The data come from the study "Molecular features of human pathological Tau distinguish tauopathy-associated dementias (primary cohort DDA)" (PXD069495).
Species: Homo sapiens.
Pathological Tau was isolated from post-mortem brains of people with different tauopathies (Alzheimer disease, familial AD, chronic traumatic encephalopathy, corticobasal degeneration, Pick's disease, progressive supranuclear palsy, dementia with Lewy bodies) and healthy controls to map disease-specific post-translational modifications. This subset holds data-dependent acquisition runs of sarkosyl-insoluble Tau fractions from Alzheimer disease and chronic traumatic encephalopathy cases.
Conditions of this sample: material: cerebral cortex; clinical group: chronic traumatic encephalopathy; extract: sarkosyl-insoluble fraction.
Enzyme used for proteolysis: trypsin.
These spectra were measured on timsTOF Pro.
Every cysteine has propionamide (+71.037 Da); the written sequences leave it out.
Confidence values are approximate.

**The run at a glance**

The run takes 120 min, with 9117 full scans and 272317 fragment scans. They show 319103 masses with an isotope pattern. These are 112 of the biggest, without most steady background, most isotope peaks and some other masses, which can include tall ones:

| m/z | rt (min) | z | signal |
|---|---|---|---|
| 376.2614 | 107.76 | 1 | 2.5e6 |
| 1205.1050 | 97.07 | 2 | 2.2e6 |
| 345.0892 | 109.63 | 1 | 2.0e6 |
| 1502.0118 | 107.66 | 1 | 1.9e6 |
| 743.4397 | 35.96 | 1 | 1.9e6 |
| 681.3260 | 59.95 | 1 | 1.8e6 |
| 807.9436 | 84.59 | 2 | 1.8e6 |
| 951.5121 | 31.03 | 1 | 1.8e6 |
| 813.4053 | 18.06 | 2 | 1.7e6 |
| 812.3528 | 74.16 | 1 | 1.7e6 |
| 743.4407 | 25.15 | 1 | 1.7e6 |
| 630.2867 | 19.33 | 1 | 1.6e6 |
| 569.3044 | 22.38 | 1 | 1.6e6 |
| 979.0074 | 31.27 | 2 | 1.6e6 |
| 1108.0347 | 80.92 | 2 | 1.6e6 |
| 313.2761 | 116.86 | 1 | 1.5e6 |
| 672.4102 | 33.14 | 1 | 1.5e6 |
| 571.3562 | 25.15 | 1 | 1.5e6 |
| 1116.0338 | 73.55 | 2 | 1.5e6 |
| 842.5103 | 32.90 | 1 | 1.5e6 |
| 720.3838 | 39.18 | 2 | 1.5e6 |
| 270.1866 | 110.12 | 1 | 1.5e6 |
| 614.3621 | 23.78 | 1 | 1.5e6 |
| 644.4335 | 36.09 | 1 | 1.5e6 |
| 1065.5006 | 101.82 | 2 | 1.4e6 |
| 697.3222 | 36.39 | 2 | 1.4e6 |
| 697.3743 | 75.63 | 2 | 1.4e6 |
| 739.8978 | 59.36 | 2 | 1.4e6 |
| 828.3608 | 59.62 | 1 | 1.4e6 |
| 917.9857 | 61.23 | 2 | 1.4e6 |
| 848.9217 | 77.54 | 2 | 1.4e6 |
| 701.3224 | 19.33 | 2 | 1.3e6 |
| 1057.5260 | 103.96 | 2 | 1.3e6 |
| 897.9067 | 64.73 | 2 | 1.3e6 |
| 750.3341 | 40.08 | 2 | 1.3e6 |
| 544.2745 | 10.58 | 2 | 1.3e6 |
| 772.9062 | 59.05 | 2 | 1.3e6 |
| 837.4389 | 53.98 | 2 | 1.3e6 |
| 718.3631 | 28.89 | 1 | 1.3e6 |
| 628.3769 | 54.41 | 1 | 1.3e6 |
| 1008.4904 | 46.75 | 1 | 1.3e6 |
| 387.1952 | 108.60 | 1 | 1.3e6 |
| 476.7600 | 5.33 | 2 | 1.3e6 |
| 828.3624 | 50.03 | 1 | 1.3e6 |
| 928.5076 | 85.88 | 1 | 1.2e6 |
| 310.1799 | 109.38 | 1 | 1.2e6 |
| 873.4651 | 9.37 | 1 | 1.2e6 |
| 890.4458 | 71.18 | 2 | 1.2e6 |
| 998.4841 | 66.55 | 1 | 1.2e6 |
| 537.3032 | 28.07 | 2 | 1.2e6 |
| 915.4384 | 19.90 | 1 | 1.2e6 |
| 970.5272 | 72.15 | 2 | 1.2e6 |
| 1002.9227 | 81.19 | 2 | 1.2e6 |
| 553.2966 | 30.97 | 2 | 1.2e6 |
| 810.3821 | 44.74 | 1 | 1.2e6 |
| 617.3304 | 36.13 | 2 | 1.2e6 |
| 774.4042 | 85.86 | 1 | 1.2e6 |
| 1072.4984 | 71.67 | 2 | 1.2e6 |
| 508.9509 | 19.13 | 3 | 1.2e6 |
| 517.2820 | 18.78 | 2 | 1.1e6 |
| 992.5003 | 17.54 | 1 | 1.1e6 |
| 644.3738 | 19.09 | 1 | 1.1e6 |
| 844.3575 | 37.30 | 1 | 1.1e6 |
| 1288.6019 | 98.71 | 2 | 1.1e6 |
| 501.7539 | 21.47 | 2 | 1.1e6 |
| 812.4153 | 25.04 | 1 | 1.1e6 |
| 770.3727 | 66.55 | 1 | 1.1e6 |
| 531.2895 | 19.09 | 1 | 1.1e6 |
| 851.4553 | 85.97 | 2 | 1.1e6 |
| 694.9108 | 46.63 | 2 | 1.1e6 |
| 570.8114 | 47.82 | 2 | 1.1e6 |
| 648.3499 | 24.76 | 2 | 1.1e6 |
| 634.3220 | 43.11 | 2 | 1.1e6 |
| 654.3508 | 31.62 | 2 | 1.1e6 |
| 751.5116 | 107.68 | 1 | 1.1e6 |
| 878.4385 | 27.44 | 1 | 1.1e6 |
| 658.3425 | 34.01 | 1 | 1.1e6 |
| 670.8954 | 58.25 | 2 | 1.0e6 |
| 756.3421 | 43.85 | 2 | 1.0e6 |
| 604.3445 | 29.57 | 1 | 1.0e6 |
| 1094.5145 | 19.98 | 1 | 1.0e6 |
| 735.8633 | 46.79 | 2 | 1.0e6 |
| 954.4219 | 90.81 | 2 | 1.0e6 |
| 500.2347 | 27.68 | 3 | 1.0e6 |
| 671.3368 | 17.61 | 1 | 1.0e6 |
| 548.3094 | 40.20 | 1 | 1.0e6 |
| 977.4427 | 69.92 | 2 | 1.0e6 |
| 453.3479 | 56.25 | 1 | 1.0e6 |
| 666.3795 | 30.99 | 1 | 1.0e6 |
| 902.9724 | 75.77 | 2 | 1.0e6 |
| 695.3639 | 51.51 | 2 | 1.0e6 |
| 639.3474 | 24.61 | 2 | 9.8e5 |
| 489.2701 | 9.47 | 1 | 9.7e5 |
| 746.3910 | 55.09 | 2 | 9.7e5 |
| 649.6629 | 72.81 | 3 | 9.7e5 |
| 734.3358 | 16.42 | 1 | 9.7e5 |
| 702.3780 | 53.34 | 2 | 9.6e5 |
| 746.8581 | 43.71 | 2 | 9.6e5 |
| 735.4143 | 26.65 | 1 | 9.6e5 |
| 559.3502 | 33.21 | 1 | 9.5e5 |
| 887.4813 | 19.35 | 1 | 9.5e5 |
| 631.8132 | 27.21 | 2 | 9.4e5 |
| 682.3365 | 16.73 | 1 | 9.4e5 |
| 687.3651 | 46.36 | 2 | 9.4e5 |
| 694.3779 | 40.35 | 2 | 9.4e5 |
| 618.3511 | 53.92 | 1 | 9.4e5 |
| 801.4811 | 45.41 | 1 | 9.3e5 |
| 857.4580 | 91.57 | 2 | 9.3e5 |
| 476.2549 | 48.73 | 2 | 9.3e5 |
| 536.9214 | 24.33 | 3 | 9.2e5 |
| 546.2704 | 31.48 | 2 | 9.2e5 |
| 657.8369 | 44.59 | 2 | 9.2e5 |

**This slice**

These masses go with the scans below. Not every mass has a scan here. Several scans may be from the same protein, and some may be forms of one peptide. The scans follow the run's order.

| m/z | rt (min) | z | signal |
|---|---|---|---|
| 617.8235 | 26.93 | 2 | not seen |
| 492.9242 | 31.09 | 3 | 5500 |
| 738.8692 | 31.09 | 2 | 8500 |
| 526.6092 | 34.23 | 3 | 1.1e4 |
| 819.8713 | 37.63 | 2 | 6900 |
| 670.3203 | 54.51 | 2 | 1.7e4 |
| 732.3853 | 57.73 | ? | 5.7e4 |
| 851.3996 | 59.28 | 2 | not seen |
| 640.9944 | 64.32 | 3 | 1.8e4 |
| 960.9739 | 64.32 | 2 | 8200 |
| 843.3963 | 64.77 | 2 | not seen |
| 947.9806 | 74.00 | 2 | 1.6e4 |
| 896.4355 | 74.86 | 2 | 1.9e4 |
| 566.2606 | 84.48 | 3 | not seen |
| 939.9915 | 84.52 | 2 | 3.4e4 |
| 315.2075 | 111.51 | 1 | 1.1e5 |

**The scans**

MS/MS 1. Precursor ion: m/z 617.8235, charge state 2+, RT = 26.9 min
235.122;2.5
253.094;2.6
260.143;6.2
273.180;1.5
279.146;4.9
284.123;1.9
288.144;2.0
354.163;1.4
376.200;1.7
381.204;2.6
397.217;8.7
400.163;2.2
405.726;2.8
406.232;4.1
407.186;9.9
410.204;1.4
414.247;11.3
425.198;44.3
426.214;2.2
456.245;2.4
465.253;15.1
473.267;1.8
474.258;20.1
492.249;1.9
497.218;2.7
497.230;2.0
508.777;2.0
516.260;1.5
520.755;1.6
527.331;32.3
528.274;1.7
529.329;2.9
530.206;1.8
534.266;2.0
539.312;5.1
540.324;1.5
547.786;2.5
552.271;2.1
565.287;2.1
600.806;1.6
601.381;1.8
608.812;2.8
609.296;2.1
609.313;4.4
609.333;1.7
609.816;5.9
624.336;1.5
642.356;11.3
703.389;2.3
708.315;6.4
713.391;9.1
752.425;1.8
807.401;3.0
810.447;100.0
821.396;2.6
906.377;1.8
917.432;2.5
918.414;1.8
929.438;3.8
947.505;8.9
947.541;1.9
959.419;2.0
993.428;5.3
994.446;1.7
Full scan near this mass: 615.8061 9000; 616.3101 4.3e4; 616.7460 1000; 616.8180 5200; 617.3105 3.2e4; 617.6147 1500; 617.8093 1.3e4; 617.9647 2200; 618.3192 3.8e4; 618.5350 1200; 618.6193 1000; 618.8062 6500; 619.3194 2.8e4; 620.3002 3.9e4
Possible identities: {"CIHPADIPAAR": "99%"}
Matched peaks: 260.143 is a2; 284.123 is internal-PAD; 288.144 is b5-H2O²⁺; 397.217 is y4-NH3; 405.726 is y8²⁺; 407.186 is b3-H2O; 414.247 is y4; 425.198 is b3; 465.253 is y9-H2O²⁺; 474.258 is y9²⁺; 527.331 is y5; 608.812 is precursor-H2O²⁺; 609.313 is precursor-NH3²⁺; 609.816 is precursor-NH3²⁺ 13C; 642.356 is y6; 708.315 is b6; 713.391 is y7; 810.447 is y8; 821.396 is b7; 947.505 is y9

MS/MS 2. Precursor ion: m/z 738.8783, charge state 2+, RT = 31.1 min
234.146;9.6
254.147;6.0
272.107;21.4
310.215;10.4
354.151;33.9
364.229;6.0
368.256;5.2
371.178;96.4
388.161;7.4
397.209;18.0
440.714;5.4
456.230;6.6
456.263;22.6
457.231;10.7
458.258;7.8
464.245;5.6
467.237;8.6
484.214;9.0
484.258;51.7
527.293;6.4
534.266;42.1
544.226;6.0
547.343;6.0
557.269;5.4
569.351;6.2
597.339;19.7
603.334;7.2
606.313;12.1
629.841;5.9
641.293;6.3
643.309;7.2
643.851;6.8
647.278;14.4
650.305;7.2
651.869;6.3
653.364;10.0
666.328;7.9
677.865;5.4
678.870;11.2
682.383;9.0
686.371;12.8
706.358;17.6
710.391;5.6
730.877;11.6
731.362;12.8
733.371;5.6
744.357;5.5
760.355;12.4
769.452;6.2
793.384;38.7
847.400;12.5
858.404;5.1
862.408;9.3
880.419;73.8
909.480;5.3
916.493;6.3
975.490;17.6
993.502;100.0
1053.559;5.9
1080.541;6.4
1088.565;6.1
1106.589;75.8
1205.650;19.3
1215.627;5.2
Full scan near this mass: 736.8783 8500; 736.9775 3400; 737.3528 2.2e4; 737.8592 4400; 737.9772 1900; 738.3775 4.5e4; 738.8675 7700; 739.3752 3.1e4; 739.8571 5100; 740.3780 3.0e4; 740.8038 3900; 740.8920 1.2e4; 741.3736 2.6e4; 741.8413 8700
Possible identities: {"CPVIISSTAHYSK": "99%"}
Matched peaks: 234.146 is y2; 272.107 is b2; 310.215 is internal-PVI; 371.178 is b3; 388.161 is internal-HYS; 397.209 is y3; 440.714 is y8²⁺; 456.263 is a4; 484.258 is b4; 534.266 is y4; 569.351 is a5; 597.339 is b5; 603.334 is y11²⁺; 651.869 is y12²⁺; 706.358 is y6; 793.384 is y7; 862.408 is y8-H2O; 880.419 is y8; 975.490 is y9-H2O; 993.502 is y9; 1080.541 is b10; 1088.565 is y10-H2O; 1106.589 is y10; 1205.650 is y11

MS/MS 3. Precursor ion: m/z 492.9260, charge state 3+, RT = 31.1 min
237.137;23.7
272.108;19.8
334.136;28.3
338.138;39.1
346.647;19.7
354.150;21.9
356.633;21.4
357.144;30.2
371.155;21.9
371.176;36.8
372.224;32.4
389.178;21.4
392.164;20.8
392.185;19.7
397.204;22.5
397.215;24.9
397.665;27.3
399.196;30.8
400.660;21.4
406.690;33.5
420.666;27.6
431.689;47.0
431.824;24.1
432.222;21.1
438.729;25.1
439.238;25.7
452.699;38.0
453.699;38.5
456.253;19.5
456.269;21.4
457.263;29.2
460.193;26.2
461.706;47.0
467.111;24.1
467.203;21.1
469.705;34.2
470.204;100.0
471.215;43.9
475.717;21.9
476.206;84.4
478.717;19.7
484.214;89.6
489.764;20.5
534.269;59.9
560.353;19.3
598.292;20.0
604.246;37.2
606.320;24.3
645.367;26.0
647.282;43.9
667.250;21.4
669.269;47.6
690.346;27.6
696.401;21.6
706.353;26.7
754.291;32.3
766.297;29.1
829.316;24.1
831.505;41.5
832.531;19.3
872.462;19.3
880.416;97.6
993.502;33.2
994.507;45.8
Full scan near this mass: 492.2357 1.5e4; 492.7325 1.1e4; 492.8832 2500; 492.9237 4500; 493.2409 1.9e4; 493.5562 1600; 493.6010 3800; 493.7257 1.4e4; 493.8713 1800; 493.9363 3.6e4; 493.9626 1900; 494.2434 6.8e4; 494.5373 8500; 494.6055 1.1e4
The same neutral mass as scan 2, at another charge and at about the same time. The peaks in common include scan 2's b2, b3, y3, y4, y6, y8 and y9.
Possible identities: {"CPVIISSTAHYSK": "99%"}
Matched peaks: 272.108 is b2; 371.176 is b3; 397.204 is y3; 534.269 is y4; 706.353 is y6; 872.462 is b8; 880.416 is y8; 993.502 is y9

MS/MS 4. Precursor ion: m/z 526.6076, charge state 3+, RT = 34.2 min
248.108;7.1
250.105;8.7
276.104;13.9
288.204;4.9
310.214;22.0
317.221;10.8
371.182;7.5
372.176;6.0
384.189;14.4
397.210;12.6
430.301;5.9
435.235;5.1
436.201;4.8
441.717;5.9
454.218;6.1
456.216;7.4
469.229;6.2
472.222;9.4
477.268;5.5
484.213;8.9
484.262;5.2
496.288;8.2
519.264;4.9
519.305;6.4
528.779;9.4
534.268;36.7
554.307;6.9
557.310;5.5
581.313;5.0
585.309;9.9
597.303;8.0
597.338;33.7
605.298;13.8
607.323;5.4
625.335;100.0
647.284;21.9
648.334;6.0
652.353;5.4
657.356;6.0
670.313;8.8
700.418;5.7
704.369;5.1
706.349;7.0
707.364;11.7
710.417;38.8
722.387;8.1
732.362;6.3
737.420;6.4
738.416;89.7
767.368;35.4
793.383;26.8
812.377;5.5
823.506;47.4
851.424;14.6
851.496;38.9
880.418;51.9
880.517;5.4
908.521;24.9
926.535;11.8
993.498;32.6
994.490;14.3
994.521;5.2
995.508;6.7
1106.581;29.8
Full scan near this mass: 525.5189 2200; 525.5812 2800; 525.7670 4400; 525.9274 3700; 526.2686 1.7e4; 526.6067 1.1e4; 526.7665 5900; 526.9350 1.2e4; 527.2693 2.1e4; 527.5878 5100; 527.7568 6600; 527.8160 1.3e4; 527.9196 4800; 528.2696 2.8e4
Against scan 3, the neutral mass is about 101.04 Da heavier. Shared peaks include scan 3's y3, y4, y6, y8 and y9. Shifted by that mass: that scan's b3 to 472.222 (b4 here).
Possible identities: {"TCPVIISSTAHYSK": "99%"}
Matched peaks: 248.108 is a2; 276.104 is b2; 310.214 is internal-PVI; 397.210 is y3; 454.218 is b4-H2O; 472.222 is b4; 484.262 is internal-CPVI; 534.268 is y4; 557.310 is a5; 585.309 is b5; 605.298 is y5; 706.349 is y6; 793.383 is y7; 880.418 is y8; 993.498 is y9; 1106.581 is y10

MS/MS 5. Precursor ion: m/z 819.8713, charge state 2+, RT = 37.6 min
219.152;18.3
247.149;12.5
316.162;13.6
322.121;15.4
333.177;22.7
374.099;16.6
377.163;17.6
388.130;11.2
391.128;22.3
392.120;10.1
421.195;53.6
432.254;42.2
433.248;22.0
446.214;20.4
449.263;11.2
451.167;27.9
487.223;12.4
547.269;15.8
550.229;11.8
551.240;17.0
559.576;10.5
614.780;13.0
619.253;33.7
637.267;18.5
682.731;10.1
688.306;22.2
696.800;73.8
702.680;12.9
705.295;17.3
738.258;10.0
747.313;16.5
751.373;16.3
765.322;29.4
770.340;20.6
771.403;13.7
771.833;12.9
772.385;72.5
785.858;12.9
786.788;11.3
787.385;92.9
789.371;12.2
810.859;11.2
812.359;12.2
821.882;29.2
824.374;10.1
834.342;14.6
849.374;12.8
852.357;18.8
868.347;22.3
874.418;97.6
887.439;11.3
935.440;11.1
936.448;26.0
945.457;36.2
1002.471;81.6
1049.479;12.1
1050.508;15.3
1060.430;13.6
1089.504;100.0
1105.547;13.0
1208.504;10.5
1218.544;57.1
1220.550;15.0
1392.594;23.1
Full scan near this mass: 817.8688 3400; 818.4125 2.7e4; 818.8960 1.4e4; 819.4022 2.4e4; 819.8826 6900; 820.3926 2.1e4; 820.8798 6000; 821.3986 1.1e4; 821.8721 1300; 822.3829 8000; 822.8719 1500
Possible identities: {"VFCESGASPEEVADK": "99%"}
Matched peaks: 219.152 is a2; 247.149 is b2; 322.121 is internal-FC; 333.177 is y3; 391.128 is internal-CES; 421.195 is b3; 432.254 is y4; 451.167 is internal-FCE; 550.229 is b4; 619.253 is b5-H2O; 637.267 is b5; 696.800 is y13²⁺; 747.313 is b7-H2O; 765.322 is b7; 770.340 is y14²⁺; 787.385 is y7; 810.859 is precursor-H2O²⁺; 834.342 is b8-H2O; 852.357 is b8; 874.418 is y8; 945.457 is y9; 1002.471 is y10; 1060.430 is b10-H2O; 1089.504 is y11; 1218.544 is y12; 1392.594 is y13

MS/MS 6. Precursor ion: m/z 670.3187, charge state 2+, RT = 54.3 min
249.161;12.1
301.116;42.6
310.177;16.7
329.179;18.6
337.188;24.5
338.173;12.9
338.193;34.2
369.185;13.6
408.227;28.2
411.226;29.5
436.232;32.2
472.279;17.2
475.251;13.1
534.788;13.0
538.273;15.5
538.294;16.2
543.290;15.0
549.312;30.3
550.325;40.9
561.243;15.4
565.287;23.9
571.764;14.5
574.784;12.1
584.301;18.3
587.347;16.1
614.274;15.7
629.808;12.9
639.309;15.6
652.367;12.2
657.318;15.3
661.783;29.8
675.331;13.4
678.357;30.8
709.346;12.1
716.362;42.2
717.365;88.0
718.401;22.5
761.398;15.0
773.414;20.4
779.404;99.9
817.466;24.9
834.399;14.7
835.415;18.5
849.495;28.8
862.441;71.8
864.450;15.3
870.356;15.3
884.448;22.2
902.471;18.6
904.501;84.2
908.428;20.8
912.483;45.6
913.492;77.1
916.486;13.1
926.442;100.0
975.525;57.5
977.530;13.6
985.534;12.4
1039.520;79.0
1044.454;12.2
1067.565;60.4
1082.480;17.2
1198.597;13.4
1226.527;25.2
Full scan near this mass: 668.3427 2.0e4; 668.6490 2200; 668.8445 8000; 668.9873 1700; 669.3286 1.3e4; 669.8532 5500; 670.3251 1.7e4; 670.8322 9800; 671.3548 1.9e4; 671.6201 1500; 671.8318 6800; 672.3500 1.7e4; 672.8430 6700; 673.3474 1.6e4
Possible identities: {"DGQLM(+15.99)TELFNR": "99%"}
Matched peaks: 301.116 is b3; 436.232 is y3; 549.312 is y4; 561.243 is b5; 584.301 is y9²⁺; 678.357 is y5; 761.398 is y6-H2O; 779.404 is y6; 862.441 is y7-CH4SO; 908.428 is y7-H2O; 926.442 is y7; 975.525 is y8-CH4SO; 1039.520 is y8
Probably co-isolated: AAMYSVEITVEK/2 at m/z 670.84, with 718.401 is y6; 817.466 is y7; 904.501 is y8; 1067.565 is y9; 1198.597 is y10

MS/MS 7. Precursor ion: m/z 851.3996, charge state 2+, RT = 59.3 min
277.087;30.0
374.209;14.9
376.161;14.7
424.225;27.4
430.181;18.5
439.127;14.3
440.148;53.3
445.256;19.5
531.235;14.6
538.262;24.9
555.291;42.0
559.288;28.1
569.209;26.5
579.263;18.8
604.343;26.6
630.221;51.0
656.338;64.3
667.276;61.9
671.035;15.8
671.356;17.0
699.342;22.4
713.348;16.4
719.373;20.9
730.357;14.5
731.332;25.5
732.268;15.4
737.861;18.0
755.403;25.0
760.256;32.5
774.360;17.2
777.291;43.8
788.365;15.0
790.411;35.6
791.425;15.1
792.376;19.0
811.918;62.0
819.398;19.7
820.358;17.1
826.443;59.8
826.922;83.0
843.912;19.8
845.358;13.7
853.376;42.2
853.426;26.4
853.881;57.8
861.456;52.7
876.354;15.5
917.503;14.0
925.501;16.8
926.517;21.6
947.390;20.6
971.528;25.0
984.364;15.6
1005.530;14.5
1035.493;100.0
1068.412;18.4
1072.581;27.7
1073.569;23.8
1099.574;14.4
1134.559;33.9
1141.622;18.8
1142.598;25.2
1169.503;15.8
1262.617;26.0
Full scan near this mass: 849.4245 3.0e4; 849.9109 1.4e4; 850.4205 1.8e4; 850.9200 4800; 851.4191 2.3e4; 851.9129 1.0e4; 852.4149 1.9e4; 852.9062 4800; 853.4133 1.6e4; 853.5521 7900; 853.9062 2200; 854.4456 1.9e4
Possible identities: {"M(+15.99)EYQVCAADMNVLK": "90%"}
Matched peaks: 277.087 is b2; 440.148 is b3; 604.343 is y5; 667.276 is b5; 713.348 is y12²⁺; 719.373 is y6; 790.411 is y7; 861.456 is y8; 1035.493 is y9; 1134.559 is y10; 1262.617 is y11

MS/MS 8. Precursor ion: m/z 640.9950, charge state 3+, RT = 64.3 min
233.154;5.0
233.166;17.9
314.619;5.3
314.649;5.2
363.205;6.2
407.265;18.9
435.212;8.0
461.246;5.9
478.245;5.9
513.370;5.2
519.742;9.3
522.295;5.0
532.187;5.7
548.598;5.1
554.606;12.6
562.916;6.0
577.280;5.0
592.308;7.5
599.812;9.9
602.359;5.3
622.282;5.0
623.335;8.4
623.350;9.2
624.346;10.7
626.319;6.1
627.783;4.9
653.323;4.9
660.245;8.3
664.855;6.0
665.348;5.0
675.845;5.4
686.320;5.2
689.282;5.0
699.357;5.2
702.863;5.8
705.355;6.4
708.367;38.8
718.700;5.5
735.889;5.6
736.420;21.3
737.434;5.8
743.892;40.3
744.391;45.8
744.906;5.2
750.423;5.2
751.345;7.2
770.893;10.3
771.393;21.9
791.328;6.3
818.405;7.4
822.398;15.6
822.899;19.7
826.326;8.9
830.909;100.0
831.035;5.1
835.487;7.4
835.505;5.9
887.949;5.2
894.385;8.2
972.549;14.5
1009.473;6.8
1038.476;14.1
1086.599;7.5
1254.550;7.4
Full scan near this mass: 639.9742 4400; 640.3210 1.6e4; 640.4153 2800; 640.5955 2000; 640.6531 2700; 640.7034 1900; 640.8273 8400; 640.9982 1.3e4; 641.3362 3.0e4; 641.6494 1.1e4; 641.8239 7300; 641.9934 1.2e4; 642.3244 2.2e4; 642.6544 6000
Possible identities: {"FICASNQNHVLTDFIK": "99%"}
Matched peaks: 233.166 is a2; 407.265 is y3; 435.212 is b3; 522.295 is y4; 623.335 is y5; 664.855 is y11²⁺; 699.357 is y12-H2O²⁺; 708.367 is y12²⁺; 736.420 is y6; 743.892 is y13²⁺; 744.391 is y13²⁺ 13C; 822.398 is b14-H2O²⁺; 822.899 is b14-H2O²⁺ 13C; 830.909 is y14²⁺; 835.487 is y7; 887.949 is b15²⁺; 972.549 is y8; 1086.599 is y9

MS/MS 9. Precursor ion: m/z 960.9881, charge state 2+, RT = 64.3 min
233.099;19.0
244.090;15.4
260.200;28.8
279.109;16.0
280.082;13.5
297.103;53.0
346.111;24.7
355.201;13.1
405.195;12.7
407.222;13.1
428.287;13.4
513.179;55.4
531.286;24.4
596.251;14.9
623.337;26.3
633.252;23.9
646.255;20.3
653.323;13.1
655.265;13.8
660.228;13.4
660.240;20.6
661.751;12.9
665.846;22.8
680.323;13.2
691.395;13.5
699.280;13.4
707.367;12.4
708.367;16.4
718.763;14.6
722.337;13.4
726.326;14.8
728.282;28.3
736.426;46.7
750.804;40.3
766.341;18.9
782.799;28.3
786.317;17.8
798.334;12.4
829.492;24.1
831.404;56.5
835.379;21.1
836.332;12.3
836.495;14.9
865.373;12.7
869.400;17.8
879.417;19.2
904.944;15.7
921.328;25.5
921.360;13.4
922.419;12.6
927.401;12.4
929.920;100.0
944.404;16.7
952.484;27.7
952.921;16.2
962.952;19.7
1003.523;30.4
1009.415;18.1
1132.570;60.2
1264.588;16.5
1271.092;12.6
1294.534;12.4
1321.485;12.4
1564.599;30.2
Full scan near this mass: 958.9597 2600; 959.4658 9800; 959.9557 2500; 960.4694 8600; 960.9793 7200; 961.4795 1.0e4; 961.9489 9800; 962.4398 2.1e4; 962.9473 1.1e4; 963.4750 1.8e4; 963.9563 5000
The same neutral mass as scan 8, at another charge and at about the same time. Shared peaks include that scan's y5, y6 and y12²⁺.
Possible identities: {"FICASNQNHVLTDFIK": "90%"}
Matched peaks: 260.200 is y2; 623.337 is y5; 708.367 is y12²⁺; 736.426 is y6; 831.404 is b14²⁺; 835.379 is b7; 879.417 is b15-NH3²⁺; 952.484 is precursor-NH3²⁺

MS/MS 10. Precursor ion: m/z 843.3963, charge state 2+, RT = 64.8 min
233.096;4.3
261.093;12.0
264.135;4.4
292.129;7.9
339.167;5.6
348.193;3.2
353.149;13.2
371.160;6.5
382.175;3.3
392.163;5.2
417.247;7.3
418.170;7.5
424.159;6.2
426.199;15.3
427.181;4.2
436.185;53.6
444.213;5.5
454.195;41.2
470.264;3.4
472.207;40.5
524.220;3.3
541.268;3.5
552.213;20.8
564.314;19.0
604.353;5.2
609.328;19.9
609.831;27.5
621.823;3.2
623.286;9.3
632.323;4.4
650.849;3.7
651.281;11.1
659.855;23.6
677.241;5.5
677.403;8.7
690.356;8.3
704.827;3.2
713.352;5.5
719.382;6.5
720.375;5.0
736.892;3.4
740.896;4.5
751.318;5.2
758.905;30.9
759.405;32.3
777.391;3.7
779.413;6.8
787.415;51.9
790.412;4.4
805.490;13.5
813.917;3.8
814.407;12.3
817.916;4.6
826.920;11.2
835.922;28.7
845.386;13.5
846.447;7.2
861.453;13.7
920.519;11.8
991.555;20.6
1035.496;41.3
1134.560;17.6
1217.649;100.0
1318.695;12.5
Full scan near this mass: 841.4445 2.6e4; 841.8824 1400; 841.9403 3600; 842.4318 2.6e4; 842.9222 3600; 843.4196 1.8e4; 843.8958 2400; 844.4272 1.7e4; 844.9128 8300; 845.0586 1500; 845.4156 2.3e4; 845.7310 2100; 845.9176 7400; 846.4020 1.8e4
Against scan 7, the neutral mass is about 16.01 Da lighter. Shared peaks include that scan's y5, y6, y7, y8, y9, y10 and y12²⁺. Moved by the same mass: scan 7's b5 to 651.281.
Possible identities: {"MEYQVCAADMNVLK": "99%"}
Matched peaks: 233.096 is a2; 261.093 is b2; 424.159 is b3; 524.220 is a4; 552.213 is b4; 604.353 is y5; 623.286 is a5; 651.281 is b5; 704.827 is y12-NH3²⁺; 713.352 is y12²⁺; 719.382 is y6; 790.412 is y7; 861.453 is y8; 1035.496 is y9; 1134.560 is y10

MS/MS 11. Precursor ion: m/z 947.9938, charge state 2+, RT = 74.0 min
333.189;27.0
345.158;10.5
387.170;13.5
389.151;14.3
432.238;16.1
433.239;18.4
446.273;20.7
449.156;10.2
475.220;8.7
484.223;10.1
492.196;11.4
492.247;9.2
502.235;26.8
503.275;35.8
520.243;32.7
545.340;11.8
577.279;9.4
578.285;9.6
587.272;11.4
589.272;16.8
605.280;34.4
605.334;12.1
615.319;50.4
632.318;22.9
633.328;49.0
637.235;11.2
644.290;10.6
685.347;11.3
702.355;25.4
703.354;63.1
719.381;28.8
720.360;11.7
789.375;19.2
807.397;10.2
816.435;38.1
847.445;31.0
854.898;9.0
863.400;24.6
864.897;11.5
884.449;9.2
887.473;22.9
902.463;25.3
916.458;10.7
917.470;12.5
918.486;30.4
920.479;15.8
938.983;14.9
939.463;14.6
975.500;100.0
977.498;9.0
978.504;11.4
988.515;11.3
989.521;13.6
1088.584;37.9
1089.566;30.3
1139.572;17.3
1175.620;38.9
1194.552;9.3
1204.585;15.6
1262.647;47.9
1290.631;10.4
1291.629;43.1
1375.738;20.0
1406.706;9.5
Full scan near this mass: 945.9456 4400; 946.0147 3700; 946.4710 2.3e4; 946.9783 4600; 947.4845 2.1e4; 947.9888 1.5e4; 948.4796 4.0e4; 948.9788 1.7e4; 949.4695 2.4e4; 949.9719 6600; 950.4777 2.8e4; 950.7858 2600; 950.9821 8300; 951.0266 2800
Possible identities: {"GM(+15.99)TTLLSSLGAQCVIASR": "99%"}
Matched peaks: 333.189 is y3; 389.151 is b4-H2O; 446.273 is y4; 492.247 is a5; 502.235 is b5-H2O; 520.243 is b5; 545.340 is y5; 605.334 is a6; 615.319 is b6-H2O; 633.328 is b6; 702.355 is b7-H2O; 719.381 is y6; 720.360 is b7; 789.375 is b8-H2O; 807.397 is b8; 847.445 is y7; 902.463 is b9-H2O; 918.486 is y8; 920.479 is b9; 938.983 is precursor-H2O²⁺; 975.500 is y9; 977.498 is b10; 1088.584 is y10; 1175.620 is y11; 1262.647 is y12; 1375.738 is y13
Probably co-isolated: AVCM(+15.99)LSNTTAIAEAWAR/2 at m/z 947.96, with 345.158 is b3; 432.238 is y3; 492.196 is b4; 503.275 is y4; 605.280 is b5; 632.318 is y5; 703.354 is y6; 816.435 is y7; 887.473 is y8; 988.515 is y9; 1089.566 is y10

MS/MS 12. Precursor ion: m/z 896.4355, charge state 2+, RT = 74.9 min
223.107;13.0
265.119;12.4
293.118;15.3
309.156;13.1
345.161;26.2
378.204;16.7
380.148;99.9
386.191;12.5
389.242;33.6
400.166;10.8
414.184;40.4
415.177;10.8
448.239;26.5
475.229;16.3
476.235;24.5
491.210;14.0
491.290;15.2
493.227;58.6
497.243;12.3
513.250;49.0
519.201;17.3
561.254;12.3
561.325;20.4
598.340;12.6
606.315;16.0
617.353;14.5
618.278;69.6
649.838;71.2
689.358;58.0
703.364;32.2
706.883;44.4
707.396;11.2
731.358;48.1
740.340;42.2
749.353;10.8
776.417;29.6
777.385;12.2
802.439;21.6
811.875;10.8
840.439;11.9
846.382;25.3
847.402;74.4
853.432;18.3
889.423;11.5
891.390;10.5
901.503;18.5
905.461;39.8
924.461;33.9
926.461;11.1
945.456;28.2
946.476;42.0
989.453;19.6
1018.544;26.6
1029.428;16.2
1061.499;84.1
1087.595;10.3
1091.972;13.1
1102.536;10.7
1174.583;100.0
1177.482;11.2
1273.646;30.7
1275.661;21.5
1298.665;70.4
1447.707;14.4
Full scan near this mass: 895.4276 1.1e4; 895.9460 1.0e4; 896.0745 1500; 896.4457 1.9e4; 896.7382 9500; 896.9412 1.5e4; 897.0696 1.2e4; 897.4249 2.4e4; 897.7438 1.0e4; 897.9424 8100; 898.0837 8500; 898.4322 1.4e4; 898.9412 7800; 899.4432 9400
Possible identities: {"LGCCVIDVDDDILEK": "99%"}
Matched peaks: 345.161 is b3; 389.242 is y3; 491.210 is a4; 519.201 is b4; 561.254 is internal-CCVI; 617.353 is y5; 618.278 is b5; 703.364 is a6; 731.358 is b6; 846.382 is b7; 847.402 is y7; 945.456 is b8; 946.476 is y8; 1061.499 is y9; 1174.583 is y10; 1273.646 is y11; 1447.707 is y12

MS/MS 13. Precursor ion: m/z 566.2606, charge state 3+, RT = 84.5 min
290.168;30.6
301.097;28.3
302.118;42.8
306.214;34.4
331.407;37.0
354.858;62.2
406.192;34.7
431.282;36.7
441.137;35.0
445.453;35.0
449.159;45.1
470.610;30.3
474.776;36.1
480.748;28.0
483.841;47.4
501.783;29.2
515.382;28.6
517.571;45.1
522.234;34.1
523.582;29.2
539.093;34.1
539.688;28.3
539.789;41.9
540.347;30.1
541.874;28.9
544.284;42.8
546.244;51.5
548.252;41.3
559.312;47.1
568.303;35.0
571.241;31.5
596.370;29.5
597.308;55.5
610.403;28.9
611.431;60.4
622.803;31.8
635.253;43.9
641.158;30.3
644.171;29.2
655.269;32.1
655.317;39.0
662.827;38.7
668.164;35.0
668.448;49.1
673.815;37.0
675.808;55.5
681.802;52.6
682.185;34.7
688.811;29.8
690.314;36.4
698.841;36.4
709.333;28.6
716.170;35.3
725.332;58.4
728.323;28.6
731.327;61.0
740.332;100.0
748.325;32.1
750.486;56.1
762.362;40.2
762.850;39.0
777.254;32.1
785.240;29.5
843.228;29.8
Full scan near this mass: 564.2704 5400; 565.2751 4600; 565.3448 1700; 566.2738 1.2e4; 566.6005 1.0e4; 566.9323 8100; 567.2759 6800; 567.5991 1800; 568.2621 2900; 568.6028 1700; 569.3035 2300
Possible identities: no confident match

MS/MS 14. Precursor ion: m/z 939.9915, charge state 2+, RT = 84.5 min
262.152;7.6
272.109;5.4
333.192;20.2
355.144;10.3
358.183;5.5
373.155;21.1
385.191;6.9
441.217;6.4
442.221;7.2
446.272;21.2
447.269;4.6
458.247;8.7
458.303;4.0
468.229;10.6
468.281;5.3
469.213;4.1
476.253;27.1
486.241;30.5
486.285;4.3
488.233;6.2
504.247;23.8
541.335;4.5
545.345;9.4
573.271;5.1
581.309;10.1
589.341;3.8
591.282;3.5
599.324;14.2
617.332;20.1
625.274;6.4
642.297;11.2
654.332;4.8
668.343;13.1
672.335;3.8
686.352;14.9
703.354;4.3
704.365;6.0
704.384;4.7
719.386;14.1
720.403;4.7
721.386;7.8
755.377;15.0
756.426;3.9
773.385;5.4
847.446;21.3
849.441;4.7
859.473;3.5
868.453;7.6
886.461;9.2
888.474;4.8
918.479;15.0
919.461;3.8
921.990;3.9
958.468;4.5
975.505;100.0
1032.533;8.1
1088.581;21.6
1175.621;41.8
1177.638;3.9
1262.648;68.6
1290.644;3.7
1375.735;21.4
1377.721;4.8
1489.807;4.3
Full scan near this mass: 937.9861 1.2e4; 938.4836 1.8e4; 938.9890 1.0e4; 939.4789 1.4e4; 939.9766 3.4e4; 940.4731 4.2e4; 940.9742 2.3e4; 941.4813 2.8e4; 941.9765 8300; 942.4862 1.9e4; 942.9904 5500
Against scan 11, the neutral mass is about 16.00 Da lighter. The peaks in common include that scan's y6, y7, y8, y9, y10, y11, y12 and y13. Shifted by that mass: scan 11's b5 to 504.247, b6 to 617.332, b7 to 704.365.
Possible identities: {"GMTTLLSSLGAQCVIASR": "99%"}
Matched peaks: 262.152 is y2; 272.109 is b3-H2O; 333.192 is y3; 373.155 is b4-H2O; 446.272 is y4; 458.247 is internal-CVIA; 476.253 is a5; 486.241 is b5-H2O; 504.247 is b5; 545.345 is y5; 589.341 is a6; 599.324 is b6-H2O; 617.332 is b6; 686.352 is b7-H2O; 704.365 is b7; 719.386 is y6; 773.385 is b8-H2O; 847.446 is y7; 886.461 is b9-H2O; 918.479 is y8; 958.468 is y9-NH3; 975.505 is y9; 1032.533 is b11; 1088.581 is y10; 1175.621 is y11; 1262.648 is y12; 1375.735 is y13

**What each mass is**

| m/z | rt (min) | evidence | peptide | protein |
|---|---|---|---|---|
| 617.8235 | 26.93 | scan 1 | CIHPADIPAAR | THNSL1 |
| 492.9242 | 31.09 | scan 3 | CPVIISSTAHYSK | THNSL1 |
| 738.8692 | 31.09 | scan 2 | CPVIISSTAHYSK | THNSL1 |
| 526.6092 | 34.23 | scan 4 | TCPVIISSTAHYSK | THNSL1 |
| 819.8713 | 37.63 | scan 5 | VFCESGASPEEVADK | THNSL1 |
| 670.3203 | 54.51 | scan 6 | DGQLM(+15.99)TELFNR | THNSL1 |
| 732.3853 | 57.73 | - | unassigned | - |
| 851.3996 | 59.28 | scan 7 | M(+15.99)EYQVCAADMNVLK | THNSL1 |
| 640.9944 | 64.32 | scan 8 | FICASNQNHVLTDFIK | THNSL1 |
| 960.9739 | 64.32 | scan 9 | FICASNQNHVLTDFIK | THNSL1 |
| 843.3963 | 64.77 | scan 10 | MEYQVCAADMNVLK | THNSL1 |
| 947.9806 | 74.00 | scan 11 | GM(+15.99)TTLLSSLGAQCVIASR | DECR1 |
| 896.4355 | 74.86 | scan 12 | LGCCVIDVDDDILEK | THNSL1 |
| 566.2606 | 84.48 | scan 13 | unassigned | - |
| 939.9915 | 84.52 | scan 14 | GMTTLLSSLGAQCVIASR | DECR1 |
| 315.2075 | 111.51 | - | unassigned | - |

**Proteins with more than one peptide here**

- Scans 1, 2, 3, 4, 5, 6, 7, 8, 9, 10 and 12: 8 peptides of Threonine synthase-like 1 (THNSL1, Q8IYQ7). These scans cover residues 79-93, 201-215, 299-309, 530-545, 583-593, 657-670 and 718-731 of its 743 residues.